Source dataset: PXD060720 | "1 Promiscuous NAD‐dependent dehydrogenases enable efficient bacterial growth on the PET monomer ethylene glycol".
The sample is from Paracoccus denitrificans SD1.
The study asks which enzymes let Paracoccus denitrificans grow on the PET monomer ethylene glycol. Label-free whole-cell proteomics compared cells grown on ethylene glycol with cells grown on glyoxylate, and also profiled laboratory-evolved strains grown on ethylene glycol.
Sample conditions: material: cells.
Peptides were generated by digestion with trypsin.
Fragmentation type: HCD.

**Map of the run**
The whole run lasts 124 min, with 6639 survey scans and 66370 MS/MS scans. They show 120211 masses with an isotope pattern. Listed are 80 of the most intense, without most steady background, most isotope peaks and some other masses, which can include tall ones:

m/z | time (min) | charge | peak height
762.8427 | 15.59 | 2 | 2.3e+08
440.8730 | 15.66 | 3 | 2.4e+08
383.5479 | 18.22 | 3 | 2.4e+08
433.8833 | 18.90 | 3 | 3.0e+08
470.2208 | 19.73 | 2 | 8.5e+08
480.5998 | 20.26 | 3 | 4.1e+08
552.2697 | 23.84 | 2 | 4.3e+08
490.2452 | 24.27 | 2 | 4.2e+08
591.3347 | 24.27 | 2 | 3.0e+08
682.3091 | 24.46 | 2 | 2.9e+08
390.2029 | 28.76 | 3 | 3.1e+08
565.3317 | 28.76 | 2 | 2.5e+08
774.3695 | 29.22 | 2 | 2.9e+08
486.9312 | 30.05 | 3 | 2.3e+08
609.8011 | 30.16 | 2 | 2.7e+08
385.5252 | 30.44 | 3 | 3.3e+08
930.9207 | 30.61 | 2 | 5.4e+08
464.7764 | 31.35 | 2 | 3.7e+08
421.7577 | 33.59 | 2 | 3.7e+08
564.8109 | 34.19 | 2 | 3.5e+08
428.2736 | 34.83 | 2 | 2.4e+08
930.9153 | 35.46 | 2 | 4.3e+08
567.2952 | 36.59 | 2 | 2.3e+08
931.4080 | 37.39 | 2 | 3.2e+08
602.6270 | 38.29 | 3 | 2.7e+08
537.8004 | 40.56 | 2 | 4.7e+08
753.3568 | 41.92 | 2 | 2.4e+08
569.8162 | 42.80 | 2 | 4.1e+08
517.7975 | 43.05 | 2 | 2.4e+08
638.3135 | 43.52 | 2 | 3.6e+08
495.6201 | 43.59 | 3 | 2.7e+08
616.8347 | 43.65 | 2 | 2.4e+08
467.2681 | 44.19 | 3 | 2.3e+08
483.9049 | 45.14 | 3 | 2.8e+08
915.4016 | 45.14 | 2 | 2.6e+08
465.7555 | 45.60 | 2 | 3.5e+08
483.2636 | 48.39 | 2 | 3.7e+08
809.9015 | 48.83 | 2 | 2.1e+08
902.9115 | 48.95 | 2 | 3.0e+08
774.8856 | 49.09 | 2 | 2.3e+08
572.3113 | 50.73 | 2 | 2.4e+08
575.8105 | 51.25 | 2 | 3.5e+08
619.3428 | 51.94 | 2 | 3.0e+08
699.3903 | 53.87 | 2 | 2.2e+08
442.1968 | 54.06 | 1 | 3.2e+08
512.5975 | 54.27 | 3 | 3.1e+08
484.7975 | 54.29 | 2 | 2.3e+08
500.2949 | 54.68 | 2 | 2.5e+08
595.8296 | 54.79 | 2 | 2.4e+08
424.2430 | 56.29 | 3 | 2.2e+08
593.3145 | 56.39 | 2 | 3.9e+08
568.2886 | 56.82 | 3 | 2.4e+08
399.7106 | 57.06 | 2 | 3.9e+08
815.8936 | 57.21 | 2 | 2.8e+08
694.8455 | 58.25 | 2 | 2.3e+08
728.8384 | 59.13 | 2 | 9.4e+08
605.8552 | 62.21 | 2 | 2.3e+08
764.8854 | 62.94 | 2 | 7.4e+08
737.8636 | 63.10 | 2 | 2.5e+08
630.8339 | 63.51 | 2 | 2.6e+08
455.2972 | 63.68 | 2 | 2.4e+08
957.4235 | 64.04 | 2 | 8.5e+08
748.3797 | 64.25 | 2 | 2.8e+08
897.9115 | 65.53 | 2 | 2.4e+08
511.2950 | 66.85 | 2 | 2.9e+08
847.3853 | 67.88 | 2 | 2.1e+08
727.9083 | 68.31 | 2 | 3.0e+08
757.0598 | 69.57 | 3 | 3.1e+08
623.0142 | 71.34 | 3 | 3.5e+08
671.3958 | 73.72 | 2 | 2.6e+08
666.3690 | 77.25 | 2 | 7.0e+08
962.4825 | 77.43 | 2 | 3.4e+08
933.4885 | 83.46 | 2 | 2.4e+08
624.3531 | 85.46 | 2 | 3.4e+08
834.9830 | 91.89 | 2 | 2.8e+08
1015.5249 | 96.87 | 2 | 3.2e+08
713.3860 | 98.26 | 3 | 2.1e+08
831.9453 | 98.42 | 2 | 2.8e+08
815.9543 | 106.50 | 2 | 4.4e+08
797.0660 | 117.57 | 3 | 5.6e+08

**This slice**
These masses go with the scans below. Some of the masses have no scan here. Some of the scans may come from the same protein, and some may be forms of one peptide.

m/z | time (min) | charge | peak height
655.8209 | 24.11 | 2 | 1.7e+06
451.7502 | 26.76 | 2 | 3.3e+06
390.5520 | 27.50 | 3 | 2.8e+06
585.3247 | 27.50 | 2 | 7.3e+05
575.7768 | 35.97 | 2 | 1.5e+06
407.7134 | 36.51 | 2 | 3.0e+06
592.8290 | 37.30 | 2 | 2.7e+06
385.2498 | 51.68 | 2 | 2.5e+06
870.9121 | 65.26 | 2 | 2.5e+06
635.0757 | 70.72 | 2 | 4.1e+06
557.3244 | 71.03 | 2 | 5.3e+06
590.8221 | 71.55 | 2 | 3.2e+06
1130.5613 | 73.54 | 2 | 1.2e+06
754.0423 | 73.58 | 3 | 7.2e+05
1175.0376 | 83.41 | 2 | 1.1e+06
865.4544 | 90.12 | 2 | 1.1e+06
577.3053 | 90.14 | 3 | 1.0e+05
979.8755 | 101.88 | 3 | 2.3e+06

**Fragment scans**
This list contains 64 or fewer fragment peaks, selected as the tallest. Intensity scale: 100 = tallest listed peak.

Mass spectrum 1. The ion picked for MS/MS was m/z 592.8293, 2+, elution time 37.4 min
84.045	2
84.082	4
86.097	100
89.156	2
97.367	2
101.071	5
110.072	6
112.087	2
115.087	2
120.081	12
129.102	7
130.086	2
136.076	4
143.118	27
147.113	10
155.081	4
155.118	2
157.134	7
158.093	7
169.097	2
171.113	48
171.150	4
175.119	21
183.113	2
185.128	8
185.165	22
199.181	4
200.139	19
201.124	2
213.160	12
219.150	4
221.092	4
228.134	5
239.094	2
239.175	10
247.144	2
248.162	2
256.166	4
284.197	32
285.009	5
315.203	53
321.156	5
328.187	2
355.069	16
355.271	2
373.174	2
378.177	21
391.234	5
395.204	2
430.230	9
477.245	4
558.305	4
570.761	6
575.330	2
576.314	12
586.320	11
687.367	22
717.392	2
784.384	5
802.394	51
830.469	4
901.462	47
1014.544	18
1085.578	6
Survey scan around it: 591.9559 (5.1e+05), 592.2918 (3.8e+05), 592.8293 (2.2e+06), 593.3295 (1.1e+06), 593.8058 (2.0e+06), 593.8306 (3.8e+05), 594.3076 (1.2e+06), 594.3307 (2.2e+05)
Assigned peaks:
ion	m/z
Imm-L/I	86.10
y3	315.20
y8	802.39
b2	171.11
y9	901.46
b3	284.20
a2	143.12
int IV-CO	185.17
y7	687.37
y2-H2O	200.14
y10	1014.54
int IV	213.16
y6	586.32
y1	147.11
y4	430.23
int AI	185.13
y1-H2O	129.10
int AI-CO	157.13
y11	1085.58
y8-H2O	784.38
Imm-K-NH3	84.08
int IVD	328.19
int VDTG	373.17
int PA	169.10
y2-NH3	201.12
y1-NH3	130.09
Sequence: VAIVDTGVDPAK
Estimated confidence: 99%

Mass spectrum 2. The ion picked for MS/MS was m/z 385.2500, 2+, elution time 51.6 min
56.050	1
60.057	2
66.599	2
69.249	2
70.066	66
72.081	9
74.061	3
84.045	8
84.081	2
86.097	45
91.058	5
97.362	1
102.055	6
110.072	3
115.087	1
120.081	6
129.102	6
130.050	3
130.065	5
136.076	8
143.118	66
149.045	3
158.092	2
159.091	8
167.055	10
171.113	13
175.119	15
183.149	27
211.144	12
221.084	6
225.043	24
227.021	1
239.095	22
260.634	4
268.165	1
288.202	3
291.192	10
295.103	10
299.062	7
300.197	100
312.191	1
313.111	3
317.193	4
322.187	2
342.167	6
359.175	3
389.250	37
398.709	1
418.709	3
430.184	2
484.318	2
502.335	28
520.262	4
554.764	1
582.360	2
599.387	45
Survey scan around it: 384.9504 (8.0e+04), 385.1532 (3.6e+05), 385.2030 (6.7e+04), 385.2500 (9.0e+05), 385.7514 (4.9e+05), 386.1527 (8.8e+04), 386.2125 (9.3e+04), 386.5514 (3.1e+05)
Assigned peaks:
ion	m/z
y5(2+)	300.20
Imm-P	70.07
a2	143.12
y5	599.39
Imm-L/I	86.10
y3	389.25
y4	502.34
int LP-CO	183.15
y1	175.12
b2	171.11
int LP	211.14
y5-H2O(2+)	291.19
y2	288.20
Imm-T	74.06
y5-NH3	582.36
y1-NH3	158.09
int PLT	312.19
b3	268.17
Sequence: GLPLTLR
Estimated confidence: 50%
Runners-up: GLPLTIR 50%
The sequence fits with Ile and with Leu.

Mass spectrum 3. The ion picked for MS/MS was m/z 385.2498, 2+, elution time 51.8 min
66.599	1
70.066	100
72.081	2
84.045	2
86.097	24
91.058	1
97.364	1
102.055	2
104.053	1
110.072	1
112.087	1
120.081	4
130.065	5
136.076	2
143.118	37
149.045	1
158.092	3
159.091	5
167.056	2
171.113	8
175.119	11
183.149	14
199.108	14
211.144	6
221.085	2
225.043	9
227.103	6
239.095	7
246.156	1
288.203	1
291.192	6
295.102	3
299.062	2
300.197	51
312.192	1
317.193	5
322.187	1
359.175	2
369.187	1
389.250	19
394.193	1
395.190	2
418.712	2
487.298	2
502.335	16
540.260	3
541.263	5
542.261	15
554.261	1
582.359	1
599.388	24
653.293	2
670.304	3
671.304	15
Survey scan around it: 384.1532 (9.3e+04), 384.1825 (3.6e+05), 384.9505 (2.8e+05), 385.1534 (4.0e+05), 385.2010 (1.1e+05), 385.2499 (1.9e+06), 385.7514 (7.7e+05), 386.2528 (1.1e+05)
Assigned peaks:
ion	m/z
Imm-P	70.07
y5(2+)	300.20
a2	143.12
Imm-L/I	86.10
y5	599.39
y3	389.25
y4	502.34
int LP-CO	183.15
y1	175.12
b2	171.11
y5-H2O(2+)	291.19
int LP	211.14
y1-NH3	158.09
int PLT	312.19
y2	288.20
Imm-R-NH3	112.09
y5-NH3	582.36
Sequence: GLPLTLR
Estimated confidence: 50%
Runners-up: GLPLTIR 50%
The sequence fits with Ile and with Leu.

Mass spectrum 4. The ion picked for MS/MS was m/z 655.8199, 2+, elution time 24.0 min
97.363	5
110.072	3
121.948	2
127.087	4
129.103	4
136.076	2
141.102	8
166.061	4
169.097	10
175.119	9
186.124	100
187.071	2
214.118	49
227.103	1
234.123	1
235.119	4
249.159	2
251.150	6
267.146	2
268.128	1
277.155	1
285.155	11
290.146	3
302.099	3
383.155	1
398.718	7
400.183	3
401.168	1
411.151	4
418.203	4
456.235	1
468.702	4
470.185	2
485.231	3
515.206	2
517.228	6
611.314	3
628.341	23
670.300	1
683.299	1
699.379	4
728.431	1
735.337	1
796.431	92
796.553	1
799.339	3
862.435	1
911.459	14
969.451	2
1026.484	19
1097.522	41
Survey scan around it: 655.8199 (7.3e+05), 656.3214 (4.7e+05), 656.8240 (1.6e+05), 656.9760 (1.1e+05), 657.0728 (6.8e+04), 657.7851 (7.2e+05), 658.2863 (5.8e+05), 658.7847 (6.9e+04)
Assigned peaks:
ion	m/z
a2	186.12
y7	796.43
b2	214.12
y10	1097.52
y5	628.34
y9	1026.48
y8	911.46
b3	285.16
int PA	169.10
y1	175.12
int PA-CO	141.10
y7(2+)	398.72
y6	699.38
y3	418.20
y5-NH3	611.31
int ADD	302.10
y2	290.15
b4	400.18
b3-H2O	267.15
b5	515.21
int AD	187.07
y8(2+)	456.24
int VADD	401.17
b7	683.30
b3-NH3	268.13
b4-NH3	383.16
Sequence: NVADDPAPIQDR
Estimated confidence: 99%

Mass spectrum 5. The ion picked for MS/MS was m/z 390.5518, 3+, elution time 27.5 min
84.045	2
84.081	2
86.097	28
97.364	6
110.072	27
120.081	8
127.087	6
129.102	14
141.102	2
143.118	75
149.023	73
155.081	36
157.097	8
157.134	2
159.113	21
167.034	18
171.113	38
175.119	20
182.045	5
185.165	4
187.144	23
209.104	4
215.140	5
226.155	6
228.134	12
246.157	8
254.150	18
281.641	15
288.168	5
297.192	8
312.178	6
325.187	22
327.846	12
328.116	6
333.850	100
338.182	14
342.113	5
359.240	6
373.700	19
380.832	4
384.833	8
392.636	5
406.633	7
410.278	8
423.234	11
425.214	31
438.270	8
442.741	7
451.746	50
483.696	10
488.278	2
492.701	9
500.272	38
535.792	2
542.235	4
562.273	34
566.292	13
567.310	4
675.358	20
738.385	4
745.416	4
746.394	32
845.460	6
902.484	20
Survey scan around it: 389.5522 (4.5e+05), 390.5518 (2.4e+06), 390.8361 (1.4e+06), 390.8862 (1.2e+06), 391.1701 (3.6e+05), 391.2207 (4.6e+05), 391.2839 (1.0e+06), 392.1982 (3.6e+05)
Assigned peaks:
ion	m/z
y9(3+)	333.85
a2	143.12
y8(2+)	451.75
b2	171.11
y9(2+)	500.27
int PG	155.08
y4	562.27
y6	746.39
y3	425.21
Imm-L/I	86.10
Imm-H	110.07
b4	325.19
y1	175.12
y5	675.36
y8	902.48
y6(2+)	373.70
int PGV	254.15
y4(2+)	281.64
int GV-CO	129.10
y2	338.18
int GVA	228.13
y7(2+)	423.23
int GV	157.10
int PGVAL	438.27
a4	297.19
y8-H2O(2+)	442.74
y7	845.46
int PG-CO	127.09
y10(2+)	535.79
Sequence: VAPGVALHSYR
Estimated confidence: 99%

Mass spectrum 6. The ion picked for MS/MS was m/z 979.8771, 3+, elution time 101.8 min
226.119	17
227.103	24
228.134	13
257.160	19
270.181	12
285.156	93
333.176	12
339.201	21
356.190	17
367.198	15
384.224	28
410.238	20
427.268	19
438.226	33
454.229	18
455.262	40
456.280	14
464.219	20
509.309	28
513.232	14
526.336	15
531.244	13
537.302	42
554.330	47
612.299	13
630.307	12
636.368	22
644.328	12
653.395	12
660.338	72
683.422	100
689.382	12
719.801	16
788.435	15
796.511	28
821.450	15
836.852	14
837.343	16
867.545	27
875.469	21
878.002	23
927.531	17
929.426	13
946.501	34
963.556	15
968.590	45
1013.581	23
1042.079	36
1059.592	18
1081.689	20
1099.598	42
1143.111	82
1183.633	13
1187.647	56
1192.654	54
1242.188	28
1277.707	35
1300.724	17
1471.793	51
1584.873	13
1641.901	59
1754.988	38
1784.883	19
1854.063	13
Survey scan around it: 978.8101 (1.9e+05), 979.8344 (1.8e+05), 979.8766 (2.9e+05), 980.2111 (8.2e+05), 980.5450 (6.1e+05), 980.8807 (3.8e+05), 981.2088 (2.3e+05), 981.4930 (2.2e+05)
Assigned peaks: none
Sequence: none found
A peptide near this m/z would explain some peaks: GNLVAVVSNGTAVLGLGNIGALASKPVMEGK (3+, m/z 979.55): b3 285.16, y3 333.18, b4 384.22, b5 455.26, y4 464.22, b6 554.33, b7 653.40, y6 660.34, y7 788.44, y8 875.47, y9 946.50, y10 1059.59, y12 1187.65, y13 1300.72, y15 1471.79, y16 1584.87, y17 1641.90, y18 1754.99, y19 1854.06

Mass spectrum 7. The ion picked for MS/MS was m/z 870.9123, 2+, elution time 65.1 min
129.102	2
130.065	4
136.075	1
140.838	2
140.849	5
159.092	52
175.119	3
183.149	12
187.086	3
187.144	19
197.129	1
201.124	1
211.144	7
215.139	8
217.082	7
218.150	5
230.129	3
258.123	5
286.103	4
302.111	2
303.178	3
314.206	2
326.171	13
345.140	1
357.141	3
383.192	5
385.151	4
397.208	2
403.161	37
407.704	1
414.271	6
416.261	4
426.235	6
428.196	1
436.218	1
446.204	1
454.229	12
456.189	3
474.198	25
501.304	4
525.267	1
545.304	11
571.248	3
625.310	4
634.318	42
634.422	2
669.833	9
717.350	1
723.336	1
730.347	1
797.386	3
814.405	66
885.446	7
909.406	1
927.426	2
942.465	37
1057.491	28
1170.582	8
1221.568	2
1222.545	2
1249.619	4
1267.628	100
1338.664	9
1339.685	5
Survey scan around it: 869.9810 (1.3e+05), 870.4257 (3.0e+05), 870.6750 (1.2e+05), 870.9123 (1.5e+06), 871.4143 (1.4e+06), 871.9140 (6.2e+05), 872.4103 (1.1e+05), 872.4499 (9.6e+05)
Assigned peaks:
ion	m/z
y13	1267.63
y8	814.41
Imm-W	159.09
y13(2+)	634.32
y10	942.47
b3	403.16
y11	1057.49
b4	474.20
int PLD	326.17
int PL-CO	183.15
int PLDGA	454.23
y5	545.30
y14(2+)	669.83
y14	1338.66
y12	1170.58
int PL	211.14
y9	885.45
b2	217.08
int WA	258.12
int PLDG	383.19
y4	416.26
b3-H2O	385.15
y13-H2O(2+)	625.31
y13-H2O	1249.62
y3	303.18
y1	175.12
int WA-CO	230.13
b4-H2O	456.19
b5	571.25
y8-NH3	797.39
int APLD	397.21
b9	927.43
int DW	302.11
a4	446.20
y7	717.35
b9-H2O	909.41
y8(2+)	407.70
Sequence: TDWAPLDGAPGDELGAR
Estimated confidence: 99%

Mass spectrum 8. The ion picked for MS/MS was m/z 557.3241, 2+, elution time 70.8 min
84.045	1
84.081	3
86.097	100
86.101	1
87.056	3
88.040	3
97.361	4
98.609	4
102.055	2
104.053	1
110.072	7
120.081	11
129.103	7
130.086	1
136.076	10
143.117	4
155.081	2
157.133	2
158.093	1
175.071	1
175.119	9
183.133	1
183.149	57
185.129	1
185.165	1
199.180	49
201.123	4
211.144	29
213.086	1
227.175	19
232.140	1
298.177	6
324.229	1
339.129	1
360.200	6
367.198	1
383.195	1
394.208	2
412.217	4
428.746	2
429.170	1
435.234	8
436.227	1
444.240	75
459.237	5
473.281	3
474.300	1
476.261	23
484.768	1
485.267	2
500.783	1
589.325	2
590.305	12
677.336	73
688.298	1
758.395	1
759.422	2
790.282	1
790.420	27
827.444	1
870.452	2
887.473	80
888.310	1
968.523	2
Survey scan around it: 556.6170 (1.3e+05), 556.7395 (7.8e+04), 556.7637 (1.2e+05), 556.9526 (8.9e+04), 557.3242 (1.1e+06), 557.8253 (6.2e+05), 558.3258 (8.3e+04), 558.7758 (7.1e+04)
Assigned peaks:
ion	m/z
Imm-L/I	86.10
y8	887.47
y8(2+)	444.24
y6	677.34
int LP-CO	183.15
a2	199.18
int LP	211.14
y7	790.42
y4	476.26
b2	227.18
y5	590.31
Imm-F	120.08
y1	175.12
y8-H2O(2+)	435.23
int PLS	298.18
y4-NH3	459.24
int LS	201.12
int PLSN	412.22
Imm-N	87.06
y8-NH3	870.45
y9(2+)	500.78
b3	324.23
y1-NH3	158.09
y2	232.14
Sequence: ILPLSNPFGR
Estimated confidence: 75%
Runners-up: IIPLSNPFGR 25%
The sequence fits with Ile and with Leu.

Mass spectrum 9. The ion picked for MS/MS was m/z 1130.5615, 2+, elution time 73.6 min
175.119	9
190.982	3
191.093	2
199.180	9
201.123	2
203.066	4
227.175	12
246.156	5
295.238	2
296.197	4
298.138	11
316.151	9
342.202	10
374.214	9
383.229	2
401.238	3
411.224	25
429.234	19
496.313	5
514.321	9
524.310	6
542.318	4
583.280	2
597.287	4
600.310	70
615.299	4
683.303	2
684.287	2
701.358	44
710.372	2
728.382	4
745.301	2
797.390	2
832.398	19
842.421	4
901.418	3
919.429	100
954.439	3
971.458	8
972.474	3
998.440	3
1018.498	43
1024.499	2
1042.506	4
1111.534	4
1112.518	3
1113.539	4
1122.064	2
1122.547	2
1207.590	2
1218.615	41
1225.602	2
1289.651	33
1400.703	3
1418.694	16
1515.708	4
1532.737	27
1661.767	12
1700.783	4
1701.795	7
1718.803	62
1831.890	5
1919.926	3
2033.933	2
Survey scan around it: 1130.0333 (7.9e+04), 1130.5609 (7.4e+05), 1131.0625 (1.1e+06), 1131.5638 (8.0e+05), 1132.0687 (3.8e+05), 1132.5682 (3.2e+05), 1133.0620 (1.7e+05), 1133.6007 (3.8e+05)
Assigned peaks:
ion	m/z
y8	919.43
y5	600.31
y16	1718.80
y6	701.36
y9	1018.50
y11	1218.62
y12	1289.65
y14	1532.74
b4-H2O	411.22
b4	429.23
y7	832.40
y13	1418.69
y15	1661.77
b2	227.18
int LDS-H2O	298.14
b3	342.20
y3	374.21
int LDS	316.15
a2	199.18
a5	514.32
y1	175.12
y16-H2O M+1	1701.80
b5-H2O	524.31
y2	246.16
y17	1831.89
b7	728.38
b5	542.32
b10	1042.51
b11-H2O	1111.53
y16-H2O	1700.78
y14-NH3	1515.71
int DS	203.07
b8	842.42
a4	401.24
b9-NH3	954.44
b11-NH3	1112.52
y8-H2O	901.42
b10-H2O	1024.50
b7-H2O	710.37
y19	2033.93
y5-NH3	583.28
b12-NH3	1225.60
int SI	201.12
Sequence: LLDSIGENEASLVSMTPEQAR
Estimated confidence: 99%

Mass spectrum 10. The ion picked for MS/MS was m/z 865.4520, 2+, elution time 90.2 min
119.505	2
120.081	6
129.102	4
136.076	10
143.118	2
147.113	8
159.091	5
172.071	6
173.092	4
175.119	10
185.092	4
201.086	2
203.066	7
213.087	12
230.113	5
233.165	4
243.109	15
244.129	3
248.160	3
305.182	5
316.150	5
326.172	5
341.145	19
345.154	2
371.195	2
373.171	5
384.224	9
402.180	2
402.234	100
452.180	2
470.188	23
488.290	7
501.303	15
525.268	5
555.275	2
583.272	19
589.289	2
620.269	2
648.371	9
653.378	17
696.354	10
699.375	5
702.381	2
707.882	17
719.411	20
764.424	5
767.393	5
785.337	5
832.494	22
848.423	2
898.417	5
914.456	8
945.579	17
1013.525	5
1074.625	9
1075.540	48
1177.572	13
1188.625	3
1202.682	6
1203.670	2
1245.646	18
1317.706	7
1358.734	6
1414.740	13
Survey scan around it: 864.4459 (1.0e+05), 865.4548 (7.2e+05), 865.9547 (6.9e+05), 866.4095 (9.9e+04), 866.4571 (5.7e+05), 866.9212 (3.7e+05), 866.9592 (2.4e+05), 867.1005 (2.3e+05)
Assigned peaks:
ion	m/z
y4	402.23
int PDQE	470.19
y8	832.49
y7	719.41
int PDQ	341.15
int PDQEI	583.27
y9	945.58
y13(2+)	707.88
y5	501.30
int PD	213.09
int PDQEIL	696.35
y6	648.37
y10	1074.63
y4-H2O	384.22
y1	147.11
b2	203.07
y12	1317.71
Imm-F	120.08
y11	1202.68
y3	305.18
y13-NH3(2+)	699.38
b7	785.34
b3	316.15
b8	898.42
int DLP	326.17
y14(2+)	764.42
y1-H2O	129.10
int PD-CO	185.09
y2	248.16
y7-NH3	702.38
int QEI	371.20
Sequence: SDLPDQEILAFVPGTK
Estimated confidence: 99%

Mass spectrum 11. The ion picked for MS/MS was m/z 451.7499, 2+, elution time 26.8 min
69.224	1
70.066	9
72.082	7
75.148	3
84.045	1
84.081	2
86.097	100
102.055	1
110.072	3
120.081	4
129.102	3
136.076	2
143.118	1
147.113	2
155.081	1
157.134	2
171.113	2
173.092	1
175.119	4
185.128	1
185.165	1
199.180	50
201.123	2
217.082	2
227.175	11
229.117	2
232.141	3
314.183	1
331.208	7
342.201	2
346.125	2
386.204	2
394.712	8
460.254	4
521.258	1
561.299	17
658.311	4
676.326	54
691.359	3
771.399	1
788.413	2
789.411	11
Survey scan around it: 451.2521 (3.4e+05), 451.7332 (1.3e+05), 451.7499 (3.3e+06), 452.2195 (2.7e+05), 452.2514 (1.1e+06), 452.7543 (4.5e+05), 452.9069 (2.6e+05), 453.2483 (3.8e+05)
Assigned peaks:
ion	m/z
Imm-L/I	86.10
y6	676.33
a2	199.18
y5	561.30
b2	227.18
y7	789.41
y3	331.21
Imm-V	72.08
y1	175.12
y6-H2O	658.31
y4	460.25
y2	232.14
b3	342.20
int LD	229.12
int DT	217.08
int LD-CO	201.12
int DTE	346.13
y7-H2O(2+)	386.20
y7-H2O	771.40
Imm-E	102.06
Imm-E-H2O	84.05
y3-NH3	314.18
Sequence: LLDTEVGR
Estimated confidence: 99%

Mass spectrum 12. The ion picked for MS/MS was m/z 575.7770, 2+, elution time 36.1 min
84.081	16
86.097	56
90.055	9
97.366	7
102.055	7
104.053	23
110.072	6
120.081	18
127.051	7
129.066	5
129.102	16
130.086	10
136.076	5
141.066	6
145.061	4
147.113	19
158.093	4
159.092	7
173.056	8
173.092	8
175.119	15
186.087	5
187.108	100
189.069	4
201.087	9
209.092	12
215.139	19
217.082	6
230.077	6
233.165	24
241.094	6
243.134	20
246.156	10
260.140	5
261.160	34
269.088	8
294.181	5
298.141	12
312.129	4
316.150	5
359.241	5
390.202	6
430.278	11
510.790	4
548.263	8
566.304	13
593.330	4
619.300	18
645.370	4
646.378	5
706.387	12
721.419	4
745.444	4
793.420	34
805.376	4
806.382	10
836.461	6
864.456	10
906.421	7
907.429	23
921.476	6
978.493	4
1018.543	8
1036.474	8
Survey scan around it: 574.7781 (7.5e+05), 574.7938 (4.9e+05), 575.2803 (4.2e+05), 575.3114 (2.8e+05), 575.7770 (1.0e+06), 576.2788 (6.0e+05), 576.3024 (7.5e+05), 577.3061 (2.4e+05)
Assigned peaks:
ion	m/z
Imm-L/I	86.10
y7	793.42
Imm-F	120.08
y1	175.12
y6	706.39
y4	430.28
y8	864.46
y2	246.16
b2	173.06
b4-H2O	269.09
Imm-E	102.06
b3	230.08
y9	921.48
y3	359.24
int GGA	186.09
a2	145.06
y10	978.49
y1-NH3	158.09
Sequence: GDGGASEFAIAR
Estimated confidence: 99%

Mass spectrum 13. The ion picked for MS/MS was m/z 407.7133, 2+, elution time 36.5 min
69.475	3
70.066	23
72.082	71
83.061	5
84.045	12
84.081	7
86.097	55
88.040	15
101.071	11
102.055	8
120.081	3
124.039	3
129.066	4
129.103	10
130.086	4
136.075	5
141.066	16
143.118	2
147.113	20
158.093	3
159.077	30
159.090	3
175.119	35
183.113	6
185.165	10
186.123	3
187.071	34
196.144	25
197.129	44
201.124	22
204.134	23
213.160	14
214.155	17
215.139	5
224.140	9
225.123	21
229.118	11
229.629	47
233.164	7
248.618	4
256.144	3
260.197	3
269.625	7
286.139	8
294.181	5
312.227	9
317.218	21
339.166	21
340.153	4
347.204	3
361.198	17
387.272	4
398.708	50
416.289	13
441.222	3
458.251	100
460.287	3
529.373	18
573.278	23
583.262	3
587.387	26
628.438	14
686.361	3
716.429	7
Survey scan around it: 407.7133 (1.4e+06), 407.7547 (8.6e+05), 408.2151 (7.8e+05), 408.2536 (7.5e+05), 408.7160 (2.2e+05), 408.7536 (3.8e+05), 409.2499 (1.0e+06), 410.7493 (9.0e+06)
Assigned peaks:
ion	m/z
y3	458.25
Imm-L/I	86.10
precursor-H2O(2+)	398.71
y1	175.12
Imm-P	70.07
b4-H2O	339.17
y2	361.20
Imm-D	88.04
b3	286.14
y1-NH3	158.09
y3-NH3	441.22
Imm-W	159.09
a2	143.12
Sequence: GLDAPWR
Estimated confidence: 30%

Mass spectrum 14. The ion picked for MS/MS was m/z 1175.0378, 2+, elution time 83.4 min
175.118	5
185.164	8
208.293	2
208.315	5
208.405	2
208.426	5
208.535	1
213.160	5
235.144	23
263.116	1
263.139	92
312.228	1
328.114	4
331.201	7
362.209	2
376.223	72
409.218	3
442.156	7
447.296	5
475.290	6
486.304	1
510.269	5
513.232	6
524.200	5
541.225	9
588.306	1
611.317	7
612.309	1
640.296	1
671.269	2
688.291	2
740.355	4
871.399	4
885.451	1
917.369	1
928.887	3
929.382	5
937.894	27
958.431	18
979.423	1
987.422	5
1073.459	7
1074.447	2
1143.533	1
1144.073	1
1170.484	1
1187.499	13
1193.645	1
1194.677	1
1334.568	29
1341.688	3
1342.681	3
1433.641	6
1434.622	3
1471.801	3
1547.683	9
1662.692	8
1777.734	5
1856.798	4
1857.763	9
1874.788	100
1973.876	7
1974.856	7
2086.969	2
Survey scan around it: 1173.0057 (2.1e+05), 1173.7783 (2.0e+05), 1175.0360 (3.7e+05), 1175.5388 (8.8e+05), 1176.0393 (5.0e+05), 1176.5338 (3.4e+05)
Assigned peaks:
ion	m/z
y16	1874.79
b2	263.14
b3	376.22
y11	1334.57
y16(2+)	937.89
a2	235.14
y8	958.43
y10	1187.50
y16-NH3	1857.76
y13	1547.68
int PDDNV	541.23
int VI-CO	185.16
y14	1662.69
y5	611.32
y17	1973.88
y9	1073.46
int PDDN	442.16
b4	475.29
y12	1433.64
y1	175.12
int VI	213.16
a4	447.30
y17(2+)	987.42
y16-NH3(2+)	929.38
y4	510.27
y15	1777.73
y6	740.36
int PDD	328.11
y7	871.40
y16-H2O	1856.80
y3	409.22
y16-H2O(2+)	928.89
y18	2086.97
int PDDNVF	688.29
y10-NH3	1170.48
int VIV	312.23
Sequence: YVIVPDDNVFNDSMETTSFR
Estimated confidence: 99%

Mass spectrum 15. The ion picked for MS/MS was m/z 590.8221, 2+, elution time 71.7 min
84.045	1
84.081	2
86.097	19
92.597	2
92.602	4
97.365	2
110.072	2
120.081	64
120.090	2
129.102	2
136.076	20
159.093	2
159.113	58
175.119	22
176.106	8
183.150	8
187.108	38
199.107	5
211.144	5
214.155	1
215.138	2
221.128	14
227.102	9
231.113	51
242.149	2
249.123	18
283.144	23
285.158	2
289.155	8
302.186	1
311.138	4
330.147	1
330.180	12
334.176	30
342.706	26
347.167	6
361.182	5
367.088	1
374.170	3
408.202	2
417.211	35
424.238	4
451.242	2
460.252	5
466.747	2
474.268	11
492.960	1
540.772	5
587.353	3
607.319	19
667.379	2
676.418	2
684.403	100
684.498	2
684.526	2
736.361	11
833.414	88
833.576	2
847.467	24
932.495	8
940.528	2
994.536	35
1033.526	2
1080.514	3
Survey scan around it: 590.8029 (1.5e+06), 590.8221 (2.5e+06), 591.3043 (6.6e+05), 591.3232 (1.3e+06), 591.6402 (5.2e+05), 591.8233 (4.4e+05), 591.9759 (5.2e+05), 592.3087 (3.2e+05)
Assigned peaks:
ion	m/z
y6	684.40
Imm-F	120.08
a2	159.11
b2	187.11
y8	994.54
b3	334.18
y6(2+)	342.71
y7	847.47
int FY-CO	283.14
y1	175.12
Imm-Y	136.08
Imm-L/I	86.10
y4	474.27
int PI-CO	183.15
y3	361.18
int PI	211.14
y7(2+)	424.24
int FY	311.14
y5	587.35
y6-NH3	667.38
Imm-E-H2O	84.05
Sequence: SVFYPILGER
Estimated confidence: 99%
Probably mixed in: FTVPEFIGDR (2+, m/z 590.80): b2 249.12, y3 347.17, y4 460.25, y5 607.32, y6 736.36, y7 833.41, y9 1033.53

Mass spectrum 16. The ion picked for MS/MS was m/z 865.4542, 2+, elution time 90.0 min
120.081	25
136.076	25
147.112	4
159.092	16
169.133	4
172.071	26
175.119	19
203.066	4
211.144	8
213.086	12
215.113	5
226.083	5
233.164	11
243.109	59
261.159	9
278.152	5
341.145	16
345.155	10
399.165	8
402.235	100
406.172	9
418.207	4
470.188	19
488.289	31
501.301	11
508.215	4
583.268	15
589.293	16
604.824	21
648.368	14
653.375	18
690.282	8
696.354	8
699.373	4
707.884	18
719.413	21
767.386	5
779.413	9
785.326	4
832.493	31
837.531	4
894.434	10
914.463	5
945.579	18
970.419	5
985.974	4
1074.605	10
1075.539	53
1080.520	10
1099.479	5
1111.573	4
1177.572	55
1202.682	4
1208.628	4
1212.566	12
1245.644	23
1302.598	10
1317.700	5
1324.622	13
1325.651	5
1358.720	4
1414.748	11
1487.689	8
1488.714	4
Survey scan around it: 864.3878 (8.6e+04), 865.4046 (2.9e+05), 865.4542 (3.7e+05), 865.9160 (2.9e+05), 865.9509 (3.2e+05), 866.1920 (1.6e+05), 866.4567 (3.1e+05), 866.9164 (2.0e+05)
The same precursor as scan 10 and at about the same time. The peaks in common include scan 10's y6, y7, y8, y9, y10, y11, y12 and y13(2+).
Assigned peaks:
ion	m/z
y4	402.24
y8	832.49
Imm-F	120.08
y7	719.41
int PDQE	470.19
y9	945.58
y13(2+)	707.88
int PDQ	341.15
int PDQEI	583.27
y6	648.37
b11-NH3	1212.57
y5	501.30
y13	1414.75
y10	1074.61
int PDQEIL	696.35
y12	1317.70
b2	203.07
y13-NH3(2+)	699.37
b7	785.33
y1	147.11
y11	1202.68
Sequence: SDLPDQEILAFVPGTK
Estimated confidence: 99%

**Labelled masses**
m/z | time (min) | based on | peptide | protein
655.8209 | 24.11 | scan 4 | NVADDPAPIQDR | Fervidolysin, Serine peptidase, MEROPS family S08A (A1B0L7)
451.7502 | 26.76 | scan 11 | LLDTEVGR | Fervidolysin, Serine peptidase, MEROPS family S08A (A1B0L7)
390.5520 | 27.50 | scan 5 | VAPGVALHSYR | Fervidolysin, Serine peptidase, MEROPS family S08A (A1B0L7)
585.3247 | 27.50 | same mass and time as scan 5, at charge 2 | VAPGVALHSYR | Fervidolysin, Serine peptidase, MEROPS family S08A (A1B0L7)
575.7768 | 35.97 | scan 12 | GDGGASEFAIAR | Fervidolysin, Serine peptidase, MEROPS family S08A (A1B0L7)
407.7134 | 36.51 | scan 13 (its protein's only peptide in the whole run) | GLDAPWR (only a guess) | 3-oxoadipate enol-lactonase (A1B7R7), if the peptide is right (rests on one peptide)
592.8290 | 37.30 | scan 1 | VAIVDTGVDPAK | Fervidolysin, Serine peptidase, MEROPS family S08A (A1B0L7)
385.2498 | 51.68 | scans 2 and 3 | GLPLTLR (I or L uncertain) | Choline/carnitine/betaine transporter (A1B6H7)
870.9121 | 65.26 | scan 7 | TDWAPLDGAPGDELGAR | Choline/carnitine/betaine transporter (A1B6H7)
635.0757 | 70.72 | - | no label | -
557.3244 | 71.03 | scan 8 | ILPLSNPFGR (I or L uncertain) | Choline/carnitine/betaine transporter (A1B6H7)
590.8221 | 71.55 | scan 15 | SVFYPILGER | Choline/carnitine/betaine transporter (A1B6H7)
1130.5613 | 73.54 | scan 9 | LLDSIGENEASLVSMTPEQAR | Fervidolysin, Serine peptidase, MEROPS family S08A (A1B0L7)
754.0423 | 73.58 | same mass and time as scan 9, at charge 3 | LLDSIGENEASLVSMTPEQAR | Fervidolysin, Serine peptidase, MEROPS family S08A (A1B0L7)
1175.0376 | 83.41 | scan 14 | YVIVPDDNVFNDSMETTSFR | Fervidolysin, Serine peptidase, MEROPS family S08A (A1B0L7)
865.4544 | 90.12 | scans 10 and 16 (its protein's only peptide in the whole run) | SDLPDQEILAFVPGTK | Phosphate ABC transporter substrate-binding protein, PhoT family (A1BA50) (rests on one peptide)
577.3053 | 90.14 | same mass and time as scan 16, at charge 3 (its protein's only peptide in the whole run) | SDLPDQEILAFVPGTK | Phosphate ABC transporter substrate-binding protein, PhoT family (A1BA50) (rests on one peptide)
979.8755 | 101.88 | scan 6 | no label | -

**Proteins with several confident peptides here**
- Scans 1, 4, 5, 9, 11, 12 and 14: 7 peptides of Fervidolysin, Serine peptidase, MEROPS family S08A (Pden_0950, A1B0L7). These scans cover residues 10-29, 68-75, 78-98, 254-265, 302-312, 317-328 and 410-421 of its 517 residues.
- Scans 2, 3, 7, 8 and 15: 4 peptides of Choline/carnitine/betaine transporter (Pden_3038, A1B6H7). These scans cover residues 173-189, 223-239 and 353-362 of its 554 residues.